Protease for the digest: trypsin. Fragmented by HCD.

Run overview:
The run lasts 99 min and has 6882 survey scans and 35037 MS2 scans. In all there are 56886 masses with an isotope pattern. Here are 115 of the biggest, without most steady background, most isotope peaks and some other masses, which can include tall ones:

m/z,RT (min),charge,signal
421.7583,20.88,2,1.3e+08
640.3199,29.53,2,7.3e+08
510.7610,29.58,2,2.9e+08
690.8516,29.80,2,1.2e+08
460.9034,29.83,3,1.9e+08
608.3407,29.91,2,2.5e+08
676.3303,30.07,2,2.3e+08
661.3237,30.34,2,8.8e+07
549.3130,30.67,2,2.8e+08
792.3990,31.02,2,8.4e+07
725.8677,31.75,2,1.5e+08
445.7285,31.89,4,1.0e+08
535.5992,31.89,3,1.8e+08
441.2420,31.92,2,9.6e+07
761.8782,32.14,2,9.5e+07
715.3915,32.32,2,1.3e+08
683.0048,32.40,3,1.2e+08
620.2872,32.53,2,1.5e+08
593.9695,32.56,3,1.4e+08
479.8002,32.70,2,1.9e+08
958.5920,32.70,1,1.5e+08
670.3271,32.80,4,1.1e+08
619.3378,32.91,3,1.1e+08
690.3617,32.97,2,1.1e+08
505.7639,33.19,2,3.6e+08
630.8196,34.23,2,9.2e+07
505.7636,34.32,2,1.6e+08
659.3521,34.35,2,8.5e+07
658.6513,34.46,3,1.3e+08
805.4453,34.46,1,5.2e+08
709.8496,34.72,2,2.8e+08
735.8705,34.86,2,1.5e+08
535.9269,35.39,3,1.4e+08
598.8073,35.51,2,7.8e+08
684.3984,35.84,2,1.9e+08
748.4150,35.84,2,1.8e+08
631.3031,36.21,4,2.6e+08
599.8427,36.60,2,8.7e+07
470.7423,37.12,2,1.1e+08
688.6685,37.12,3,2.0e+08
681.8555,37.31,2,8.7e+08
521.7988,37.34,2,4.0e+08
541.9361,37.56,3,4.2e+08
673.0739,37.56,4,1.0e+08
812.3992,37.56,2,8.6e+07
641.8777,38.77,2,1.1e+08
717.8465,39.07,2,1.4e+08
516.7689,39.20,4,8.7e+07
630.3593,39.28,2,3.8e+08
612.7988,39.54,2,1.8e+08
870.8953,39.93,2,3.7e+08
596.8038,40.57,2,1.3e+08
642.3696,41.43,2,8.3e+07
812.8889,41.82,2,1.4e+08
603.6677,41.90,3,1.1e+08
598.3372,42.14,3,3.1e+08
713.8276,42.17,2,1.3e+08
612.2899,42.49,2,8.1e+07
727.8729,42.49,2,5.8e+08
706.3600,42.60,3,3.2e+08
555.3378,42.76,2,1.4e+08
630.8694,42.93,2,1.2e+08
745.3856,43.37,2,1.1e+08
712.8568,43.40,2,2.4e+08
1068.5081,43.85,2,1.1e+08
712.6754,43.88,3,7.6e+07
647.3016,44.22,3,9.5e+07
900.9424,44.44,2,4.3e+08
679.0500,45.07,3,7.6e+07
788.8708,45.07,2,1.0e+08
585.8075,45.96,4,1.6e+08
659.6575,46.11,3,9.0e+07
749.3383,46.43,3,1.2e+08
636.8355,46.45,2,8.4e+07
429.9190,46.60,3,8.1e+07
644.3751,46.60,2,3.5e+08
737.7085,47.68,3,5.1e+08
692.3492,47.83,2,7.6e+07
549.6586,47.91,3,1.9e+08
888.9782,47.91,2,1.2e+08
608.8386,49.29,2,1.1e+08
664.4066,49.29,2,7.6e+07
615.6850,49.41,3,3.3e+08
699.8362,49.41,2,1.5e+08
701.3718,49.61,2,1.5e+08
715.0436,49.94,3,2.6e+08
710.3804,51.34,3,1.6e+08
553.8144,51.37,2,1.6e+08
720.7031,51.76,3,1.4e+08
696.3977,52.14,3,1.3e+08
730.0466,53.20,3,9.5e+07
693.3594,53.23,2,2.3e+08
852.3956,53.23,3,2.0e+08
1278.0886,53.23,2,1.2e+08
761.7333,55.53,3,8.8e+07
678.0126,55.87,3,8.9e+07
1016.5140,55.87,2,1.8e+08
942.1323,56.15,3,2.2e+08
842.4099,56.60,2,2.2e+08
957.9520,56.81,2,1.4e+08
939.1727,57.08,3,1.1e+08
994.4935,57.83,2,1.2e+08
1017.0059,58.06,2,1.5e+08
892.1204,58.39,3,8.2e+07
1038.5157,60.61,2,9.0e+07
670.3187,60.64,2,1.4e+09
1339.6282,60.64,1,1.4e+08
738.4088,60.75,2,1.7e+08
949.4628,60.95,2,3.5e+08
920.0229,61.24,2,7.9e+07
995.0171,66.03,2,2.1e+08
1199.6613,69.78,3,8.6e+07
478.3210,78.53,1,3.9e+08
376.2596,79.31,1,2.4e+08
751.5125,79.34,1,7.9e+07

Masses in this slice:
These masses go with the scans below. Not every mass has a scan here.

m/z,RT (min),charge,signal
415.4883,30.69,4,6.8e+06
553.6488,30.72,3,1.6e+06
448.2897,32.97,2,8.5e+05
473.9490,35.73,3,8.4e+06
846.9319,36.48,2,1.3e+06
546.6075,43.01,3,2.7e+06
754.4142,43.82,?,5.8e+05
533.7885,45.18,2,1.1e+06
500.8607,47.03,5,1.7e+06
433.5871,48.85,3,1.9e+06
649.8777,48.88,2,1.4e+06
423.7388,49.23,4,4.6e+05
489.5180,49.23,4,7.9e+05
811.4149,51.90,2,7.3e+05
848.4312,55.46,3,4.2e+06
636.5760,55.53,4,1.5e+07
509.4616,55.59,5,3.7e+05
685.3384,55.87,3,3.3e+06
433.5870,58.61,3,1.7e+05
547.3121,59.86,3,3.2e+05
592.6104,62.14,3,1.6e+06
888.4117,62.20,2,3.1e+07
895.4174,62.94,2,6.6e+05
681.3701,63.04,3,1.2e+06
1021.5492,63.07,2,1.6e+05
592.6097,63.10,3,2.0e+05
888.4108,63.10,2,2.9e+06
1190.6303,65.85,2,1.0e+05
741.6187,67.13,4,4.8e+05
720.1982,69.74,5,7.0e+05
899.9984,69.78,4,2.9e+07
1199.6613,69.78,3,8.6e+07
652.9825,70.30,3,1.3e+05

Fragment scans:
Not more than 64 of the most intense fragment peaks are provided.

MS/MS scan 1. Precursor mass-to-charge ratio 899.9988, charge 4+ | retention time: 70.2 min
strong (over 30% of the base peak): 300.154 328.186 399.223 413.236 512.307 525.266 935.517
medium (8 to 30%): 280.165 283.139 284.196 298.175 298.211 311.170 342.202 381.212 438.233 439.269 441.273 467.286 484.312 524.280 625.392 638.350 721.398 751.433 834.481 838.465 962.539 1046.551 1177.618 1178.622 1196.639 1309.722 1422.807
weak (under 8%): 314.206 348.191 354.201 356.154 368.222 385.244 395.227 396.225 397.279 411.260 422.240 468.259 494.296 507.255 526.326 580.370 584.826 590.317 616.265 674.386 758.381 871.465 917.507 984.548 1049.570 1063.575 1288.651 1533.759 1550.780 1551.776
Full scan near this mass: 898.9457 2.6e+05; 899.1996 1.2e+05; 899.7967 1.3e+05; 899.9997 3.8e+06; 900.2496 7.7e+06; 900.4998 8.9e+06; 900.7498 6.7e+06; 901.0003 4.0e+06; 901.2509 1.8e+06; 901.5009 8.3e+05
Proposed peptide: VLDLAIPVNKPGQLQSFLLSGTQNQPSLLSGFSK
Estimated probability: 90%
Peak identities:
m/z 280.165: internal PSL-H2O
m/z 283.139: internal PGQ
m/z 298.175: internal PSL
m/z 298.211: internal LAI
m/z 300.154: internal DLA
m/z 311.170: internal PVN
m/z 314.206: internal LLS
m/z 328.186: b3
m/z 342.202: internal LDL
m/z 348.191: internal SFL
m/z 381.212: y3
m/z 396.225: internal PGQL
m/z 411.260: internal PSLL
m/z 413.236: internal LDLA
m/z 438.233: y4
m/z 441.273: b4
m/z 468.259: y9²⁺
m/z 484.312: a5
m/z 494.296: b5-H2O
m/z 507.255: y5-H2O
m/z 512.307: b5
m/z 524.280: internal PGQLQ
m/z 525.266: y5
m/z 625.392: b6
m/z 638.350: y6
m/z 751.433: y7
m/z 838.465: y8
m/z 917.507: y9-H2O
m/z 935.517: y9
m/z 1046.551: y10-NH3
m/z 1063.575: y10
m/z 1177.618: y11
m/z 1178.622: y11 13C
m/z 1288.651: y12-NH3
m/z 1533.759: y15-NH3
m/z 1550.780: y15
m/z 1551.776: y15 13C

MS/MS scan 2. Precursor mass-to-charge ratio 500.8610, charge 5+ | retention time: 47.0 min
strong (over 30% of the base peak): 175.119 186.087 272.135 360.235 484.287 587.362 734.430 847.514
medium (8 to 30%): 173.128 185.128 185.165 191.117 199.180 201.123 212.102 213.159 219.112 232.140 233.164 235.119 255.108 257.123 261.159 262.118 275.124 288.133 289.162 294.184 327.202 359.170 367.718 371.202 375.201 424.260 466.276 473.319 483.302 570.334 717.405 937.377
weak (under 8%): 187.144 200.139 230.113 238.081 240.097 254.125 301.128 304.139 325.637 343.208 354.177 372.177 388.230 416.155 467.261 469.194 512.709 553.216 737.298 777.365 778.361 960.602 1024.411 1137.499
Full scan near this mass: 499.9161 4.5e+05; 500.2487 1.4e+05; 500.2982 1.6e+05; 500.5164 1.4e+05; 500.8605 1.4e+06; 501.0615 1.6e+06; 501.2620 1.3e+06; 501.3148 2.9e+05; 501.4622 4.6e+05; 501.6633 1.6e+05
Proposed peptide: ANAFLSPHHYDSEAILFNIKGR
Estimated probability: 90%
Peak identities:
m/z 173.128: internal LS-CO
m/z 175.119: y1
m/z 185.128: internal AI
m/z 186.087: b2
m/z 191.117: internal AF-CO
m/z 201.123: internal LS
m/z 219.112: internal AF
m/z 232.140: y2
m/z 233.164: internal FL-CO
m/z 235.119: internal PH
m/z 240.097: b3-NH3
m/z 257.123: b3
m/z 261.159: internal FL
m/z 262.118: internal FN
m/z 275.124: internal HH
m/z 294.184: y5²⁺
m/z 301.128: internal HY
m/z 343.208: y3-NH3
m/z 360.235: y3
m/z 367.718: y6²⁺
m/z 372.177: internal PHH
m/z 375.201: internal LFN
m/z 416.155: internal HYD
m/z 424.260: y7²⁺
m/z 473.319: y4
m/z 553.216: internal HHYD
m/z 570.334: y5-NH3
m/z 587.362: y5
m/z 717.405: y6-NH3
m/z 734.430: y6
m/z 737.298: internal PHHYDS
m/z 847.514: y7
m/z 960.602: y8

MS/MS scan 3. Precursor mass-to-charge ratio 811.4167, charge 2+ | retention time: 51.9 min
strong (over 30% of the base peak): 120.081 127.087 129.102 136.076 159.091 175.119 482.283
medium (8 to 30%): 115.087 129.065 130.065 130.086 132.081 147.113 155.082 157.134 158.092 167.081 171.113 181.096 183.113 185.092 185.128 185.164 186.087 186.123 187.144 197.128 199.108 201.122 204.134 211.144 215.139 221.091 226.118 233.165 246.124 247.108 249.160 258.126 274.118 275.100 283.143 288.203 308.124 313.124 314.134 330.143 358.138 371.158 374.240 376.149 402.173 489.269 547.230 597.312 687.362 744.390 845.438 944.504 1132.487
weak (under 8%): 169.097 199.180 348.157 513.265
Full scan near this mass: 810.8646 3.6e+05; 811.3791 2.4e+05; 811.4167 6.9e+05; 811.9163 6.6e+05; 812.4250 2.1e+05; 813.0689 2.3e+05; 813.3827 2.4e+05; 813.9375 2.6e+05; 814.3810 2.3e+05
Proposed peptide: YGSWALVTGPTDGIGK
Estimated probability: 99%
Peak identities:
m/z 129.102: y1-H2O
m/z 130.086: y1-NH3
m/z 136.076: imm(Y)
m/z 147.113: y1
m/z 159.091: imm(W)
m/z 186.123: y2-H2O
m/z 204.134: y2
m/z 221.091: b2
m/z 308.124: b3
m/z 314.134: internal PTD
m/z 371.158: internal GPTD
m/z 374.240: y4
m/z 489.269: y5
m/z 547.230: b5-H2O
m/z 687.362: y7
m/z 744.390: y8
m/z 845.438: y9
m/z 944.504: y10

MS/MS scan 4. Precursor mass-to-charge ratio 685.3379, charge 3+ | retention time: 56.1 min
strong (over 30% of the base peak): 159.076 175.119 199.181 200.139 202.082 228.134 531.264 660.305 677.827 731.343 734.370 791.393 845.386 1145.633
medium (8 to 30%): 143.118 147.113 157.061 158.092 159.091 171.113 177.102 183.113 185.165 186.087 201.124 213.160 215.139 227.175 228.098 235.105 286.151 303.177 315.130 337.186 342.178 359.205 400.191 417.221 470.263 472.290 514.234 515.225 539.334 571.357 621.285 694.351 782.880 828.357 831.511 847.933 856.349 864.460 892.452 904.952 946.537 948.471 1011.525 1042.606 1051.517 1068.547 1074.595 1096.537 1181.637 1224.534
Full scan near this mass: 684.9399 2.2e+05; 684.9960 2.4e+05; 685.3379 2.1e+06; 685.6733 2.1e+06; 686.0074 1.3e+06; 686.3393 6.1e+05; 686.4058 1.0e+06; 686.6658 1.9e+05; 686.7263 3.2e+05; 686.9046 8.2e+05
Proposed peptide: none found

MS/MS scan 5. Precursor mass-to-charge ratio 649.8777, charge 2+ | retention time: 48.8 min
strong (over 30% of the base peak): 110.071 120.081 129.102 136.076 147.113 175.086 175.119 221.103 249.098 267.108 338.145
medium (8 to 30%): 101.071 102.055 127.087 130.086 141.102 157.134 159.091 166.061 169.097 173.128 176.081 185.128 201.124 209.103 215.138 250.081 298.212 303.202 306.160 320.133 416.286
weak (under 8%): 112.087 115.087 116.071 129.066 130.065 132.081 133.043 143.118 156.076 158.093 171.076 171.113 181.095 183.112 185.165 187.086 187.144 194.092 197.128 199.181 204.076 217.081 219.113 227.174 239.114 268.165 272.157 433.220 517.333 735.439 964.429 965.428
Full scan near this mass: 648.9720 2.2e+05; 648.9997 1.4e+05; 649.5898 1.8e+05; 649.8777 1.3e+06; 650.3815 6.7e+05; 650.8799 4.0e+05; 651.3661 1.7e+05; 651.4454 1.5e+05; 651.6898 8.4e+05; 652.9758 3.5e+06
Proposed peptide: EHALLAFTLGVK
Estimated probability: 99%
Peak identities:
m/z 102.055: a1
m/z 110.071: imm(H)
m/z 120.081: imm(F)
m/z 129.102: y1-H2O
m/z 130.086: y1-NH3
m/z 143.118: internal LG-CO
m/z 147.113: y1
m/z 157.134: internal AL-CO
m/z 171.113: internal LG
m/z 185.128: internal AL
m/z 187.144: internal TL-CO
m/z 197.128: internal TL-H2O
m/z 199.181: internal LL-CO
m/z 209.103: internal HA
m/z 215.138: internal TL
m/z 219.113: internal AF
m/z 227.174: internal LL
m/z 239.114: a2
m/z 249.098: b2-H2O
m/z 267.108: b2
m/z 298.212: internal ALL
m/z 303.202: y3
m/z 320.133: b3-H2O
m/z 338.145: b3
m/z 416.286: y4
m/z 433.220: b4-H2O
m/z 517.333: y5
m/z 735.439: y7

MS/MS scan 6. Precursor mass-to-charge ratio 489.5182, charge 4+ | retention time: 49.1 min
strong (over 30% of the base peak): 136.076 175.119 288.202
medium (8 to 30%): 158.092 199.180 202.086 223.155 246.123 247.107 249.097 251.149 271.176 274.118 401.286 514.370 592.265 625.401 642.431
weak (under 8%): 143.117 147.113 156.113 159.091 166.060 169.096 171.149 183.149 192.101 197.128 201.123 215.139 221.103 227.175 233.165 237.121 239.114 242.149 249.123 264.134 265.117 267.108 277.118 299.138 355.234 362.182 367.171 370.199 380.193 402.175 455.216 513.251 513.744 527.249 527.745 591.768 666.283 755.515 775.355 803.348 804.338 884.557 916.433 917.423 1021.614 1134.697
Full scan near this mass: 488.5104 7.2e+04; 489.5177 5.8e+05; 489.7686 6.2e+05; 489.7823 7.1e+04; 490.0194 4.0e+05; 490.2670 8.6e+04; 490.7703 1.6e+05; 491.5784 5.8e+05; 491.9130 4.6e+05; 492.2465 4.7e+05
Proposed peptide: QYYTQHIHELQLLLR
Estimated probability: 99%
Peak identities:
m/z 136.076: imm(Y)
m/z 158.092: y1-NH3
m/z 175.119: y1
m/z 199.180: internal LL-CO
m/z 223.155: internal HI-CO
m/z 227.175: internal LL
m/z 237.121: internal YT-CO
m/z 239.114: internal HE-CO
m/z 242.149: internal LQ
m/z 247.107: internal YT-H2O
m/z 249.097: internal HE-H2O
m/z 251.149: internal HI
m/z 264.134: a2
m/z 265.117: internal YT
m/z 267.108: internal HE
m/z 271.176: y2-NH3
m/z 274.118: b2-H2O
m/z 288.202: y2
m/z 355.234: internal LQL
m/z 362.182: internal IHE-H2O
m/z 367.171: internal TQH
m/z 380.193: internal IHE
m/z 401.286: y3
m/z 402.175: b6-H2O²⁺
m/z 514.370: y4
m/z 527.249: b8-H2O²⁺
m/z 527.745: b8-NH3²⁺
m/z 591.768: b9-H2O²⁺
m/z 592.265: b9-NH3²⁺
m/z 625.401: y5-NH3
m/z 642.431: y5
m/z 666.283: b5-H2O
m/z 755.515: y6
m/z 803.348: b6-H2O
m/z 884.557: y7
m/z 916.433: b7-H2O
m/z 1021.614: y8
m/z 1134.697: y9

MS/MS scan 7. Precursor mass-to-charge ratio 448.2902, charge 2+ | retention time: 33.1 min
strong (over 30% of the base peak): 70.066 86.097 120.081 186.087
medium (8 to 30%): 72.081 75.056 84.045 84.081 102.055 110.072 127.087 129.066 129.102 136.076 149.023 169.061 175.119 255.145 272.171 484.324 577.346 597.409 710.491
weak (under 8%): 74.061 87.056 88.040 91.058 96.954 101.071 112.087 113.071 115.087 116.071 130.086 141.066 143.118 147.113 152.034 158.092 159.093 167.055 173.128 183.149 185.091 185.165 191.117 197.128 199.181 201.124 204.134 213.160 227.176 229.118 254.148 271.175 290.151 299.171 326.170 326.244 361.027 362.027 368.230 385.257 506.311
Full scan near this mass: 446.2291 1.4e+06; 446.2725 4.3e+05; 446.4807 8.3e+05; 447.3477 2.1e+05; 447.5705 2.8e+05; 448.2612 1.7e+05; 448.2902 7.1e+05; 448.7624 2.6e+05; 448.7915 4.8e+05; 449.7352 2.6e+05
Proposed peptide: GQLIVLPR
Estimated probability: 99%
Peak identities:
m/z 70.066: imm(P)
m/z 72.081: imm(V)
m/z 84.045: imm(Q-NH3)
m/z 86.097: imm(L/I)
m/z 101.071: imm(Q)
m/z 112.087: imm(R-NH3)
m/z 158.092: a2
m/z 169.061: b2-NH3
m/z 175.119: y1
m/z 185.165: internal IV-CO
m/z 186.087: b2
m/z 199.181: internal LI-CO
m/z 213.160: internal IV
m/z 227.176: internal LI
m/z 255.145: y2-NH3
m/z 271.175: a3
m/z 272.171: y2
m/z 299.171: b3
m/z 326.244: internal LIV
m/z 368.230: y3-NH3
m/z 385.257: y3
m/z 484.324: y4
m/z 597.409: y5
m/z 710.491: y6

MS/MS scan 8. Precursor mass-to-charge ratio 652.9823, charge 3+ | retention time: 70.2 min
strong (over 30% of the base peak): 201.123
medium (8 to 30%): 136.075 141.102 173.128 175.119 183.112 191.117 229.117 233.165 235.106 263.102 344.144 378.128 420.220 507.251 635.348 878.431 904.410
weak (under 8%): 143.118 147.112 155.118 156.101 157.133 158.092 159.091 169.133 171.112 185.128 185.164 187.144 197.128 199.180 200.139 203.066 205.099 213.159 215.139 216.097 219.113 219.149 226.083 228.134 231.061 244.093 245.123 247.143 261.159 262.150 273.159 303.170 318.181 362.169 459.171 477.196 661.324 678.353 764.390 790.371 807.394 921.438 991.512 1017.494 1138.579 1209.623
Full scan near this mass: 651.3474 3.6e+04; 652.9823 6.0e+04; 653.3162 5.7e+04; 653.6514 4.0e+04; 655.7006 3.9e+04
Proposed peptide: unknown

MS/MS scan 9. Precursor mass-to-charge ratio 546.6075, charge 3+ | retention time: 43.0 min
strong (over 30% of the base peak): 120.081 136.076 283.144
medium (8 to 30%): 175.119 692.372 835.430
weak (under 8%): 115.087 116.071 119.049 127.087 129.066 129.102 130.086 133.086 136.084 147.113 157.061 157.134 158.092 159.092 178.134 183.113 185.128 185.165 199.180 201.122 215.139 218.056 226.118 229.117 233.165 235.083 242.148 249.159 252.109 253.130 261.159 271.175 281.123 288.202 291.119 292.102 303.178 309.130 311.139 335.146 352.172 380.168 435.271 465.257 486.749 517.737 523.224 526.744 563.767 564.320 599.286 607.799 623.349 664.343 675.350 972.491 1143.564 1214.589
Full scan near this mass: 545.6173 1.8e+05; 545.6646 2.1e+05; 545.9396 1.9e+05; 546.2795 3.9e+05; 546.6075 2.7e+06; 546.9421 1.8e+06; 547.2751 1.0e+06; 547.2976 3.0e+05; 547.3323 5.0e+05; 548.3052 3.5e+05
Proposed peptide: unknown

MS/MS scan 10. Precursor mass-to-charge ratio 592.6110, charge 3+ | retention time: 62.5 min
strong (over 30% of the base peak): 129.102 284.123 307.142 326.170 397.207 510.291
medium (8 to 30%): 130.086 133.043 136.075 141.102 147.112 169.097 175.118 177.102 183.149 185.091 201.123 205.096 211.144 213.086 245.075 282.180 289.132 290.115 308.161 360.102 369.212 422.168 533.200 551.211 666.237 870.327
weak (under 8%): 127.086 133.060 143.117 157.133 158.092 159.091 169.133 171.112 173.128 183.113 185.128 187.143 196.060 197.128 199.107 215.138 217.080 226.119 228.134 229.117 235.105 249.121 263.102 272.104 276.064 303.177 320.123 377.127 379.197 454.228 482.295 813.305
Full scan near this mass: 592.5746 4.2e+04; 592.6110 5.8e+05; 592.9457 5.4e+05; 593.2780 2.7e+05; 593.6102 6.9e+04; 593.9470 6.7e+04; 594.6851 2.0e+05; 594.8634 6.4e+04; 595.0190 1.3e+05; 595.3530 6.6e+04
Proposed peptide: DPLAIPADLGFDEDC[Carbamidomethyl]K
Estimated probability: 99%
Peak identities:
m/z 129.102: y1-H2O
m/z 130.086: y1-NH3
m/z 133.043: imm(C(cam))
m/z 141.102: internal PA-CO
m/z 143.117: internal LG-CO
m/z 147.112: y1
m/z 157.133: internal LA-CO
m/z 169.097: internal PA
m/z 171.112: internal LG
m/z 177.102: internal GF-CO
m/z 183.149: internal PL-CO
m/z 185.091: a2
m/z 185.128: internal LA
m/z 201.123: internal DL-CO
m/z 205.096: internal GF
m/z 211.144: internal PL
m/z 213.086: b2
m/z 217.080: internal DE-CO
m/z 229.117: internal DL
m/z 235.105: internal FD-CO
m/z 245.075: internal DE
m/z 263.102: internal FD
m/z 276.064: internal DC[Carbamidomethyl]
m/z 282.180: internal PLA
m/z 284.123: internal PAD
m/z 289.132: y2-H2O
m/z 290.115: y2-NH3
m/z 307.142: y2
m/z 308.161: b3-H2O
m/z 320.123: internal GFD
m/z 326.170: b3
m/z 360.102: internal DED
m/z 369.212: a4
m/z 379.197: b4-H2O
m/z 397.207: b4
m/z 422.168: y3
m/z 454.228: internal PADLG
m/z 482.295: a5
m/z 510.291: b5
m/z 533.200: y4-H2O
m/z 551.211: y4
m/z 666.237: y5
m/z 813.305: y6
m/z 870.327: y7

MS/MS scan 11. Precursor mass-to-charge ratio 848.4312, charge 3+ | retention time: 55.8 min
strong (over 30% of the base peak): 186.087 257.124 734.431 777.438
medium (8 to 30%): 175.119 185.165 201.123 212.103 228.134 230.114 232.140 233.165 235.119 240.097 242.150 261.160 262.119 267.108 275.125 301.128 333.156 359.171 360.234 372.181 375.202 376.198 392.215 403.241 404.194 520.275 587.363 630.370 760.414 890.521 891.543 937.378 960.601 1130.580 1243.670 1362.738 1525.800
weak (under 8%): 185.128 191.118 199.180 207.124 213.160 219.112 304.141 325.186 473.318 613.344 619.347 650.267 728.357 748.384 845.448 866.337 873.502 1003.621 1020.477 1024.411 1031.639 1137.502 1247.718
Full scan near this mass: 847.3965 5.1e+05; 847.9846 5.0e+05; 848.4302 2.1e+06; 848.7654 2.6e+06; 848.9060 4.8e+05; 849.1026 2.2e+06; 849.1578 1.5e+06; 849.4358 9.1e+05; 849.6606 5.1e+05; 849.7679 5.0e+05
Proposed peptide: not identified

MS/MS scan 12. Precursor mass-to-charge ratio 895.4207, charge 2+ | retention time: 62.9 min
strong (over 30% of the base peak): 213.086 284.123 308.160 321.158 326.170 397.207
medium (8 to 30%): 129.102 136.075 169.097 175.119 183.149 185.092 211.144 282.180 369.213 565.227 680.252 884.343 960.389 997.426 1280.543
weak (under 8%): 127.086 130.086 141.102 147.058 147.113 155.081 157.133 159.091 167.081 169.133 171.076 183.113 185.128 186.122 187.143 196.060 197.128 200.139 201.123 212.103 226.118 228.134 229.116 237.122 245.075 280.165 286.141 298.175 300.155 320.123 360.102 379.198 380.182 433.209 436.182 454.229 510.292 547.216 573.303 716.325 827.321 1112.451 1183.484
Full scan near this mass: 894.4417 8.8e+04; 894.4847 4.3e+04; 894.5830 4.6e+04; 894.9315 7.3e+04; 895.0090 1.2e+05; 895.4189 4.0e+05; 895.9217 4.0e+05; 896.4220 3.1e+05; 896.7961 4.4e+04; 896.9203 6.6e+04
Relative to scan 10, the neutral mass is about 14.02 Da heavier. Shared peaks include that scan's b2, b3, b4, b5 and y1. Moved by the same mass: that scan's y2 to 321.158, y3 to 436.182, y4 to 565.227, y5 to 680.252, y6 to 827.321.
Proposed peptide: DPLAIPADLGFDEDC[Propionamide]K
Estimated probability: 90%
Peak identities:
m/z 129.102: y1-H2O
m/z 130.086: y1-NH3
m/z 141.102: internal PA-CO
m/z 147.113: y1
m/z 157.133: internal LA-CO
m/z 169.097: internal PA
m/z 183.149: internal PL-CO
m/z 185.092: a2
m/z 185.128: internal LA
m/z 201.123: internal DL-CO
m/z 211.144: internal PL
m/z 213.086: b2
m/z 229.116: internal DL
m/z 245.075: internal DE
m/z 282.180: internal PLA
m/z 284.123: internal PAD
m/z 286.141: internal DLG
m/z 298.175: a3
m/z 300.155: internal ADL
m/z 308.160: b3-H2O
m/z 320.123: internal GFD
m/z 321.158: y2
m/z 326.170: b3
m/z 360.102: internal DED
m/z 369.213: a4
m/z 379.198: b4-H2O
m/z 397.207: b4
m/z 433.209: internal DLGF
m/z 436.182: y3
m/z 454.229: internal PADLG
m/z 510.292: b5
m/z 547.216: y4-H2O
m/z 565.227: y4
m/z 680.252: y5
m/z 827.321: y6
m/z 884.343: y7
m/z 997.426: y8
m/z 1112.451: y9
m/z 1183.484: y10
m/z 1280.543: y11

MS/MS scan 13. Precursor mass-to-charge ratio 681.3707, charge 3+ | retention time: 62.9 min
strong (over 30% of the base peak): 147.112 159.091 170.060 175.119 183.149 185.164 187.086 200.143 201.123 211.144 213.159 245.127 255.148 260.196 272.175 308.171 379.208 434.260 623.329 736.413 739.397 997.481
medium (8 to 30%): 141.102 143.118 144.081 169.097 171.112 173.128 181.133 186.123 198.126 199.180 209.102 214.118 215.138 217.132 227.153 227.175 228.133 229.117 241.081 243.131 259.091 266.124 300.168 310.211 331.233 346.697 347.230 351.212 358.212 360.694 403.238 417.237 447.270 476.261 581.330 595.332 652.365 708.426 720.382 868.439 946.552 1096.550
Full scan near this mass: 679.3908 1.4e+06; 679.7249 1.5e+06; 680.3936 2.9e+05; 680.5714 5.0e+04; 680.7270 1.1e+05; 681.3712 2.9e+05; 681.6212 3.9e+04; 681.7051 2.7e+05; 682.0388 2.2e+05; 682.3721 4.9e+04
Proposed peptide: LGHAPFIPLVEESAFSSLK
Estimated probability: 99%
Peak identities:
m/z 143.118: a2
m/z 147.112: y1
m/z 171.112: b2
m/z 260.196: y2
m/z 266.124: internal GHA
m/z 308.171: b3
m/z 310.211: internal PLV
m/z 347.230: y3
m/z 351.212: a4
m/z 358.212: internal PFI
m/z 379.208: b4
m/z 417.237: b8²⁺
m/z 434.260: y4
m/z 476.261: b5
m/z 581.330: y5
m/z 595.332: a6
m/z 623.329: b6
m/z 652.365: y6
m/z 736.413: b7
m/z 739.397: y7
m/z 868.439: y8
m/z 946.552: b9
m/z 997.481: y9
m/z 1096.550: y10

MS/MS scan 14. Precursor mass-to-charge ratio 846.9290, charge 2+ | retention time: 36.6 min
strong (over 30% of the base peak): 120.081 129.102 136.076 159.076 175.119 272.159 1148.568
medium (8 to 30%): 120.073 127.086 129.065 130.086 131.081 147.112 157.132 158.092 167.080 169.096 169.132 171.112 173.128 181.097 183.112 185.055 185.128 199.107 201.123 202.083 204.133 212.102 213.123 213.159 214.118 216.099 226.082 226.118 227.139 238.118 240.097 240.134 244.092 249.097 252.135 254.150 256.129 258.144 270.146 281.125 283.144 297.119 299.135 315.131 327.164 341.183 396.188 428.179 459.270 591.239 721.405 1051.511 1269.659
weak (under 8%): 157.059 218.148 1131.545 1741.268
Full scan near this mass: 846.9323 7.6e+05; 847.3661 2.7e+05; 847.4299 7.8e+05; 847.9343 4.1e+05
Proposed peptide: SALSSVPSNEYVNVAR
Estimated probability: 90%
Peak identities:
m/z 131.081: a2
m/z 136.076: imm(Y)
m/z 158.092: y1-NH3
m/z 159.076: b2
m/z 175.119: y1
m/z 254.150: b3-H2O
m/z 272.159: b3
m/z 281.125: internal PSN-H2O
m/z 299.135: internal PSN
m/z 341.183: b4-H2O
m/z 428.179: internal PSNE
m/z 459.270: y4
m/z 591.239: internal PSNEY
m/z 721.405: y6
m/z 1051.511: y9
m/z 1131.545: y10-NH3
m/z 1148.568: y10

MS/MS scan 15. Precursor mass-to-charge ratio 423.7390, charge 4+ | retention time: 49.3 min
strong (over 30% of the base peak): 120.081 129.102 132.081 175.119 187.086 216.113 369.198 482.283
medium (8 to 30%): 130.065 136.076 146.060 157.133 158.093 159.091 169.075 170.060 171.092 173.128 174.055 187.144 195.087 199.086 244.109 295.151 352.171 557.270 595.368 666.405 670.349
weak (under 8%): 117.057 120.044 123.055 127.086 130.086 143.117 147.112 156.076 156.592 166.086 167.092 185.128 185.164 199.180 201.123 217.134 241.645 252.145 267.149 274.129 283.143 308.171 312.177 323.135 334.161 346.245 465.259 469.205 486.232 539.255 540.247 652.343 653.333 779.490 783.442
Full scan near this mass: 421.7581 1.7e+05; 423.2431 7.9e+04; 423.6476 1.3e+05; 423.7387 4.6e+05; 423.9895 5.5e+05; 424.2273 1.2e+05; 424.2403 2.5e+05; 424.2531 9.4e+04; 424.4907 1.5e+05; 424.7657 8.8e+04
Proposed peptide: GWGADNKAIIAILGHR
Estimated probability: 99%
Peak identities:
m/z 156.592: y2²⁺
m/z 158.093: y1-NH3
m/z 159.091: imm(W)
m/z 175.119: y1
m/z 216.113: a2
m/z 241.645: y4²⁺
m/z 244.109: b2
m/z 295.151: y2-NH3
m/z 308.171: internal LGH
m/z 312.177: y2
m/z 352.171: y3-NH3
m/z 369.198: y3
m/z 465.259: y4-NH3
m/z 482.283: y4
m/z 595.368: y5
m/z 666.405: y6
m/z 779.490: y7

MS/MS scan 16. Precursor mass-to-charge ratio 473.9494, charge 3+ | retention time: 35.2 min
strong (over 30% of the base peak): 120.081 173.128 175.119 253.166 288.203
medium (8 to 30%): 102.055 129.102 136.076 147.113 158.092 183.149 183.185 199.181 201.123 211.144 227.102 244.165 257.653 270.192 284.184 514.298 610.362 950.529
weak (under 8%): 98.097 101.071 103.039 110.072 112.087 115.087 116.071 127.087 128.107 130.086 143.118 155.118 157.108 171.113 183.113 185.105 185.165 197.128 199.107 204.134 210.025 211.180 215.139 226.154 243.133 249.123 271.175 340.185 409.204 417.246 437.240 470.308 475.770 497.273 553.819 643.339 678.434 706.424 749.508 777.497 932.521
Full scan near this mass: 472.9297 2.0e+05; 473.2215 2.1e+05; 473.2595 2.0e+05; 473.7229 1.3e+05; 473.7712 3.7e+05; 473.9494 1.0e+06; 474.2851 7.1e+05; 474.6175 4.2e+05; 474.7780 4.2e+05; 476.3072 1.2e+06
Proposed peptide: SLIRPPLEPEIR
Estimated probability: 99%
Peak identities:
m/z 102.055: imm(E)
m/z 112.087: imm(R-NH3)
m/z 157.108: y1-H2O
m/z 158.092: y1-NH3
m/z 173.128: a2
m/z 175.119: y1
m/z 183.113: b2-H2O
m/z 183.149: internal PL-CO
m/z 199.107: internal EP-CO
m/z 201.123: b2
m/z 211.144: internal PL
m/z 215.139: internal LE-CO
m/z 227.102: internal EP
m/z 243.133: internal LE
m/z 257.653: y4²⁺
m/z 270.192: y2-H2O
m/z 271.175: y2-NH3
m/z 284.184: b5²⁺
m/z 288.203: y2
m/z 340.185: internal PLE
m/z 417.246: y3
m/z 437.240: internal PPLE
m/z 470.308: b4
m/z 475.770: y8²⁺
m/z 497.273: y4-NH3
m/z 514.298: y4
m/z 553.819: y9²⁺
m/z 610.362: y10²⁺
m/z 643.339: y5
m/z 749.508: a7
m/z 777.497: b7
m/z 932.521: y8-H2O
m/z 950.529: y8

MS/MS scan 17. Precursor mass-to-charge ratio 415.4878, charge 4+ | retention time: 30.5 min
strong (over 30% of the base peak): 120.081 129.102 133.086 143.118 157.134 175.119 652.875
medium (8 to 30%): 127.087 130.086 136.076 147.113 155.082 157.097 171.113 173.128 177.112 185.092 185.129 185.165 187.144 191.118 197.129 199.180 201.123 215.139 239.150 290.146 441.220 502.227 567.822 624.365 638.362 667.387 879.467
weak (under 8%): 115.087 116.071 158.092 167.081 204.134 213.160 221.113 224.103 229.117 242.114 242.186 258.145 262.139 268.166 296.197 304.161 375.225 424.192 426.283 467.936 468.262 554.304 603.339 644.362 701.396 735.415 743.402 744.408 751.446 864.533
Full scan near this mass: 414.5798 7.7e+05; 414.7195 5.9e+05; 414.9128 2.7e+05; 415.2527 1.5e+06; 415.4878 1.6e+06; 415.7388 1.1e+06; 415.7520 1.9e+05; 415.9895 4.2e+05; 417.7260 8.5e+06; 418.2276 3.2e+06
Proposed peptide: AVSPGLVRPDLLHER
Estimated probability: 99%
Peak identities:
m/z 143.118: a2
m/z 158.092: y1-NH3
m/z 171.113: b2
m/z 175.119: y1
m/z 221.113: y3²⁺
m/z 224.103: internal SPG-H2O
m/z 242.114: internal SPG
m/z 258.145: b3
m/z 268.166: internal PGL
m/z 304.161: y2
m/z 424.192: y3-NH3
m/z 426.283: internal GLVR
m/z 441.220: y3
m/z 467.936: y12³⁺
m/z 554.304: y4
m/z 567.822: y9²⁺
m/z 624.365: b7
m/z 644.362: y11-NH3²⁺
m/z 652.875: y11²⁺
m/z 667.387: y5
m/z 701.396: y12²⁺
m/z 879.467: y7

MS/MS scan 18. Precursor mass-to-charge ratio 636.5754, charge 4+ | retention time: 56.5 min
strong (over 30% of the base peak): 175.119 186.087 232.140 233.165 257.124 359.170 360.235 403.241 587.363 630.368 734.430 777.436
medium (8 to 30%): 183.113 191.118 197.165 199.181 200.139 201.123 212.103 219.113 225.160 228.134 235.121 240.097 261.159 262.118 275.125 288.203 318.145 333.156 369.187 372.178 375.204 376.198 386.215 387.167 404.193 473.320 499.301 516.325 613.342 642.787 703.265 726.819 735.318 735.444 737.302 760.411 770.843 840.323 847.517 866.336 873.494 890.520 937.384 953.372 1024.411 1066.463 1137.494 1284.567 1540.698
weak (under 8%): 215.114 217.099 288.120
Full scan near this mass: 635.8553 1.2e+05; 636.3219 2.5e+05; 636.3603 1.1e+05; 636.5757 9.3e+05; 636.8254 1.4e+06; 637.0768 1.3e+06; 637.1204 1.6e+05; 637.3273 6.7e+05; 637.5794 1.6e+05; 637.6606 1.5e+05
Against scan 2, the neutral mass is about 43.00 Da heavier. The peaks in common include that scan's b2, b3, y1 and y2. Shifted by that mass: scan 2's y3 to 403.241, y4 to 516.325, y5 to 630.368, y6 to 777.436, y7 to 890.520.
Proposed peptide: ANAFLSPHHYDSEAILFNIK[Carbamyl]GR
Estimated probability: 90%
Peak identities:
m/z 175.119: y1
m/z 183.113: internal LS-H2O
m/z 186.087: b2
m/z 191.118: internal AF-CO
m/z 200.139: internal NI-CO
m/z 201.123: internal LS
m/z 215.114: y2-NH3
m/z 219.113: internal AF
m/z 228.134: internal NI
m/z 232.140: y2
m/z 233.165: internal FL-CO
m/z 235.121: internal PH
m/z 240.097: b3-NH3
m/z 257.124: b3
m/z 261.159: internal FL
m/z 262.118: internal FN
m/z 275.125: internal HH
m/z 288.120: internal SEA
m/z 333.156: internal NAF
m/z 372.178: internal PHH
m/z 375.204: internal LFN
m/z 376.198: a4
m/z 386.215: y3-NH3
m/z 387.167: b4-NH3
m/z 403.241: y3
m/z 404.193: b4
m/z 499.301: y4-NH3
m/z 516.325: y4
m/z 613.342: y5-NH3
m/z 630.368: y5
m/z 726.819: b13-NH3²⁺
m/z 735.318: b13²⁺
m/z 737.302: internal PHHYDS
m/z 760.411: y6-NH3
m/z 770.843: b14²⁺
m/z 777.436: y6
m/z 873.494: y7-NH3
m/z 890.520: y7

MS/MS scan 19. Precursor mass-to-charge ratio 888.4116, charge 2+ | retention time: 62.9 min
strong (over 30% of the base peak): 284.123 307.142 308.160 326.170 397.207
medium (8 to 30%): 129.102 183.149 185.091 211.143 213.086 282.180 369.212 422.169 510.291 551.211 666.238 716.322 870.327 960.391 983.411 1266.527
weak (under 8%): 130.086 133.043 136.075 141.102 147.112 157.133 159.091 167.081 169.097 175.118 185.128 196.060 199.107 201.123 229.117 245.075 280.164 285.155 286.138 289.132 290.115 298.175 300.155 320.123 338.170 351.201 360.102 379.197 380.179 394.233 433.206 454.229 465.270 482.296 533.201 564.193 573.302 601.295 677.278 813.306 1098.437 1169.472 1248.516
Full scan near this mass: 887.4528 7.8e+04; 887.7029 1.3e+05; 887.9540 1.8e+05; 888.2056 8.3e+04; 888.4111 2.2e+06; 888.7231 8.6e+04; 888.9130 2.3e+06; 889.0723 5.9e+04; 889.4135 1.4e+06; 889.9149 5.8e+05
Same neutral mass as scan 10, in a different charge state and at about the same time. Shared peaks include that scan's b5, y1, y2, y3, y4, y5, y6 and y7.
Proposed peptide: DPLAIPADLGFDEDC[Carbamidomethyl]K
Estimated probability: 99%
Peak identities:
m/z 129.102: y1-H2O
m/z 130.086: y1-NH3
m/z 133.043: imm(C(cam))
m/z 141.102: internal PA-CO
m/z 147.112: y1
m/z 157.133: internal LA-CO
m/z 169.097: internal PA
m/z 183.149: internal PL-CO
m/z 185.091: a2
m/z 185.128: internal LA
m/z 201.123: internal DL-CO
m/z 211.143: internal PL
m/z 213.086: b2
m/z 229.117: internal DL
m/z 245.075: internal DE
m/z 282.180: internal PLA
m/z 284.123: internal PAD
m/z 286.138: internal DLG
m/z 289.132: y2-H2O
m/z 290.115: y2-NH3
m/z 298.175: a3
m/z 300.155: internal ADL
m/z 307.142: y2
m/z 308.160: b3-H2O
m/z 320.123: internal GFD
m/z 326.170: b3
m/z 360.102: internal DED
m/z 369.212: a4
m/z 379.197: b4-H2O
m/z 397.207: b4
m/z 422.169: y3
m/z 433.206: internal DLGF
m/z 454.229: internal PADLG
m/z 482.296: a5
m/z 510.291: b5
m/z 533.201: y4-H2O
m/z 551.211: y4
m/z 601.295: internal PADLGF
m/z 666.238: y5
m/z 813.306: y6
m/z 870.327: y7
m/z 983.411: y8
m/z 1098.437: y9
m/z 1169.472: y10
m/z 1248.516: y11-H2O
m/z 1266.527: y11

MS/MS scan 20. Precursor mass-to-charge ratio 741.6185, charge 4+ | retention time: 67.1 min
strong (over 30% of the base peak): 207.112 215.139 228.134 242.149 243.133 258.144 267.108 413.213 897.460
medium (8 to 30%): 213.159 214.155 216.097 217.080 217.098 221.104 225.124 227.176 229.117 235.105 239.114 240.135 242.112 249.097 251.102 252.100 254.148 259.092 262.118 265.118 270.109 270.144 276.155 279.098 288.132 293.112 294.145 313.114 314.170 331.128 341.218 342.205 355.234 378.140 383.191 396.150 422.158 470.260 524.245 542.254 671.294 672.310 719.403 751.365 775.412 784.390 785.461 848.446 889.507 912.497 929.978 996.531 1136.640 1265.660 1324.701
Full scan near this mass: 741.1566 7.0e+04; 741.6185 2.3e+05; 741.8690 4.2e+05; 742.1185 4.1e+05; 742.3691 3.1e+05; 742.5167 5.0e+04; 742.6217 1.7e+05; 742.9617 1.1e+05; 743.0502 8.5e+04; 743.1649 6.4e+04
Proposed peptide: NILEASFNTDYEEIEK[Carbamidomethyl]ILLEEHEK
Estimated probability: 60%
Alternative assignments: NILEASFNTDYEEIE[Carbamidomethyl]KILLEEHEK, 15%
Peak identities for the leading candidate:
m/z 207.112: y3²⁺
m/z 228.134: b2
m/z 258.144: y2-H2O
m/z 276.155: y2
m/z 314.170: internal LEA
m/z 341.218: b3
m/z 378.140: internal EEH-H2O
m/z 396.150: internal EEH
m/z 413.213: y3
m/z 422.158: internal YEE
m/z 470.260: b4
m/z 524.245: y4-H2O
m/z 542.254: y4
m/z 671.294: y5
m/z 719.403: y11²⁺
m/z 775.412: b7
m/z 784.390: y6
m/z 848.446: y13²⁺
m/z 897.460: y7
m/z 929.978: y14²⁺
m/z 1324.701: y10

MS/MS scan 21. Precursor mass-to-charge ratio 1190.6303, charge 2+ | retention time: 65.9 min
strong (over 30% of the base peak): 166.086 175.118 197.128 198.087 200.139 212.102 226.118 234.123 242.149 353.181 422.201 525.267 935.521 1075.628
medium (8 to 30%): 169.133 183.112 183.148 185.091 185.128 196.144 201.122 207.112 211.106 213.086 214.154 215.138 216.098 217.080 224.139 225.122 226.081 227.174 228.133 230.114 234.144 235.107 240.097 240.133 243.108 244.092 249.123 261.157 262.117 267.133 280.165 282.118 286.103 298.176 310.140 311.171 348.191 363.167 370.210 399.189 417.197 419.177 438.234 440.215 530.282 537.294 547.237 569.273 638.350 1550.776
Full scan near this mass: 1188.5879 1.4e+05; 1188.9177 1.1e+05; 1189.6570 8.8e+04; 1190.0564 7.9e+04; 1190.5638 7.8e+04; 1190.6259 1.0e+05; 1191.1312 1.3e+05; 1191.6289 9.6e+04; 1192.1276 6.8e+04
Against scan 1, the neutral mass is about 1216.72 Da lighter. Recurring here: scan 1's y4, y5, y6, y9 and y15.
Proposed peptide: QLQSFLLSGTQNQPSLLSGFSK
Estimated probability: 90%
Peak identities:
m/z 214.154: a2
m/z 224.139: b2-H2O
m/z 225.122: b2-NH3
m/z 234.144: y2
m/z 242.149: b2
m/z 280.165: internal PSL-H2O
m/z 298.176: internal PSL
m/z 348.191: internal SFL
m/z 353.181: b3-NH3
m/z 363.167: internal QSF
m/z 370.210: b3
m/z 438.234: y4
m/z 440.215: b4-NH3
m/z 525.267: y5
m/z 638.350: y6
m/z 935.521: y9
m/z 1550.776: y15

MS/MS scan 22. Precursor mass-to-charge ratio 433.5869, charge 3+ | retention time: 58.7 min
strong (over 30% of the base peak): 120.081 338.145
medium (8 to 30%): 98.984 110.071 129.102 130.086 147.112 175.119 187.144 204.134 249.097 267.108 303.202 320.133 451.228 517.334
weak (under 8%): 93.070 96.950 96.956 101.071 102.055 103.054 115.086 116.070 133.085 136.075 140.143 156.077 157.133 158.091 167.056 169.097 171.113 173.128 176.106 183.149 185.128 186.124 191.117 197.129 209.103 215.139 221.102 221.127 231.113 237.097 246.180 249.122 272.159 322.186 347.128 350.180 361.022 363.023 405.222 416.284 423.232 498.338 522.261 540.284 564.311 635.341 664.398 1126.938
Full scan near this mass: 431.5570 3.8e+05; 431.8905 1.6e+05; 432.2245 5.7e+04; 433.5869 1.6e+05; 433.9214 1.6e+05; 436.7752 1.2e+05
The same neutral mass as scan 5, at another charge, but 10 min later. The peaks in common include that scan's b2, b3, y1, y3, y4 and y5.
Proposed peptide: EHALLAFTLGVK
Estimated probability: 99%
Peak identities:
m/z 102.055: a1
m/z 110.071: imm(H)
m/z 120.081: imm(F)
m/z 129.102: y1-H2O
m/z 130.086: y1-NH3
m/z 147.112: y1
m/z 157.133: internal AL-CO
m/z 171.113: internal LG
m/z 185.128: internal AL
m/z 187.144: internal TL-CO
m/z 197.129: internal TL-H2O
m/z 209.103: internal HA
m/z 215.139: internal TL
m/z 221.127: internal FT-CO
m/z 231.113: internal FT-H2O
m/z 246.180: y2
m/z 249.097: b2-H2O
m/z 249.122: internal FT
m/z 267.108: b2
m/z 272.159: internal TLG
m/z 303.202: y3
m/z 320.133: b3-H2O
m/z 322.186: internal HAL
m/z 338.145: b3
m/z 416.284: y4
m/z 423.232: a4
m/z 451.228: b4
m/z 517.334: y5
m/z 564.311: b5
m/z 635.341: b6
m/z 664.398: y6

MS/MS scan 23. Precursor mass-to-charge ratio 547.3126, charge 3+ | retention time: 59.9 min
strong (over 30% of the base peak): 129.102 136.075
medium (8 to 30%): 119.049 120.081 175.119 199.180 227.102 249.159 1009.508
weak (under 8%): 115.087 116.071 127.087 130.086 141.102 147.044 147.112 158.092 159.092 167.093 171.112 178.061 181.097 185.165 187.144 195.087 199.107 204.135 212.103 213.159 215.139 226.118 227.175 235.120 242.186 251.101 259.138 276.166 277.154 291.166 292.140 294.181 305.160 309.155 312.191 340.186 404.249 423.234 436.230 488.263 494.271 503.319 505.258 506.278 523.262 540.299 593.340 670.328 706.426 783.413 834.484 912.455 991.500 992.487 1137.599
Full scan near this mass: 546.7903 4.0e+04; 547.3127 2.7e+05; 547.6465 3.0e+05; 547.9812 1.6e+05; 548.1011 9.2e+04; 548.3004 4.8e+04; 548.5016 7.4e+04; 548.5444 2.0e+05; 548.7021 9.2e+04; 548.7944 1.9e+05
Proposed peptide: YLLLKPEIFSNFR
Estimated probability: 99%
Peak identities:
m/z 120.081: imm(F)
m/z 136.075: imm(Y)
m/z 158.092: y1-NH3
m/z 175.119: y1
m/z 199.107: internal PE-CO
m/z 199.180: internal LL-CO
m/z 227.102: internal PE
m/z 227.175: internal LL
m/z 242.186: internal LK
m/z 249.159: a2
m/z 277.154: b2
m/z 305.160: y2-NH3
m/z 340.186: internal PEI
m/z 436.230: y3
m/z 503.319: b4
m/z 505.258: y8²⁺
m/z 523.262: y4
m/z 670.328: y5
m/z 783.413: y6
m/z 912.455: y7
m/z 991.500: y8-H2O
m/z 992.487: y8-NH3
m/z 1009.508: y8
m/z 1137.599: y9

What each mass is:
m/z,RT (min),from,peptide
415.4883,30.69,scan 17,AVSPGLVRPDLLHER
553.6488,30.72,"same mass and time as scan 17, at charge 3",AVSPGLVRPDLLHER
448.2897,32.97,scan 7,GQLIVLPR
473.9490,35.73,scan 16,SLIRPPLEPEIR
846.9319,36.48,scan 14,SALSSVPSNEYVNVAR
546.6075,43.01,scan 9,no label
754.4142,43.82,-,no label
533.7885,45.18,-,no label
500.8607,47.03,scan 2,ANAFLSPHHYDSEAILFNIKGR
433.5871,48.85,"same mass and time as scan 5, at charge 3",EHALLAFTLGVK
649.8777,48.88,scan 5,EHALLAFTLGVK
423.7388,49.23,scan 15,GWGADNKAIIAILGHR
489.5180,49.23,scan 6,QYYTQHIHELQLLLR
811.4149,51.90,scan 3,YGSWALVTGPTDGIGK
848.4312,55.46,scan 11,no label
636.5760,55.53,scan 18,ANAFLSPHHYDSEAILFNIK[Carbamyl]GR
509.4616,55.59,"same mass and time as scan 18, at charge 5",ANAFLSPHHYDSEAILFNIK[Carbamyl]GR
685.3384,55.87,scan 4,no label
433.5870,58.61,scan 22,EHALLAFTLGVK
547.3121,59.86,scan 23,YLLLKPEIFSNFR
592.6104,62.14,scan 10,DPLAIPADLGFDEDC[Carbamidomethyl]K
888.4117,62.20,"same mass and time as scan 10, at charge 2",DPLAIPADLGFDEDC[Carbamidomethyl]K
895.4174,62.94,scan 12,DPLAIPADLGFDEDC[Propionamide]K
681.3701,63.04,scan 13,LGHAPFIPLVEESAFSSLK
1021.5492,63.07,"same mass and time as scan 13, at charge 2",LGHAPFIPLVEESAFSSLK
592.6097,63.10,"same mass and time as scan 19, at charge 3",DPLAIPADLGFDEDC[Carbamidomethyl]K
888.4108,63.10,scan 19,DPLAIPADLGFDEDC[Carbamidomethyl]K
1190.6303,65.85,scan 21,QLQSFLLSGTQNQPSLLSGFSK
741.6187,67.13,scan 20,NILEASFNTDYEEIEK[Carbamidomethyl]ILLEEHEK (uncertain)
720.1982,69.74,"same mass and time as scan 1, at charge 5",VLDLAIPVNKPGQLQSFLLSGTQNQPSLLSGFSK
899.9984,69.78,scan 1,VLDLAIPVNKPGQLQSFLLSGTQNQPSLLSGFSK
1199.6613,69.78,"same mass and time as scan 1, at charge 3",VLDLAIPVNKPGQLQSFLLSGTQNQPSLLSGFSK
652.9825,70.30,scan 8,no label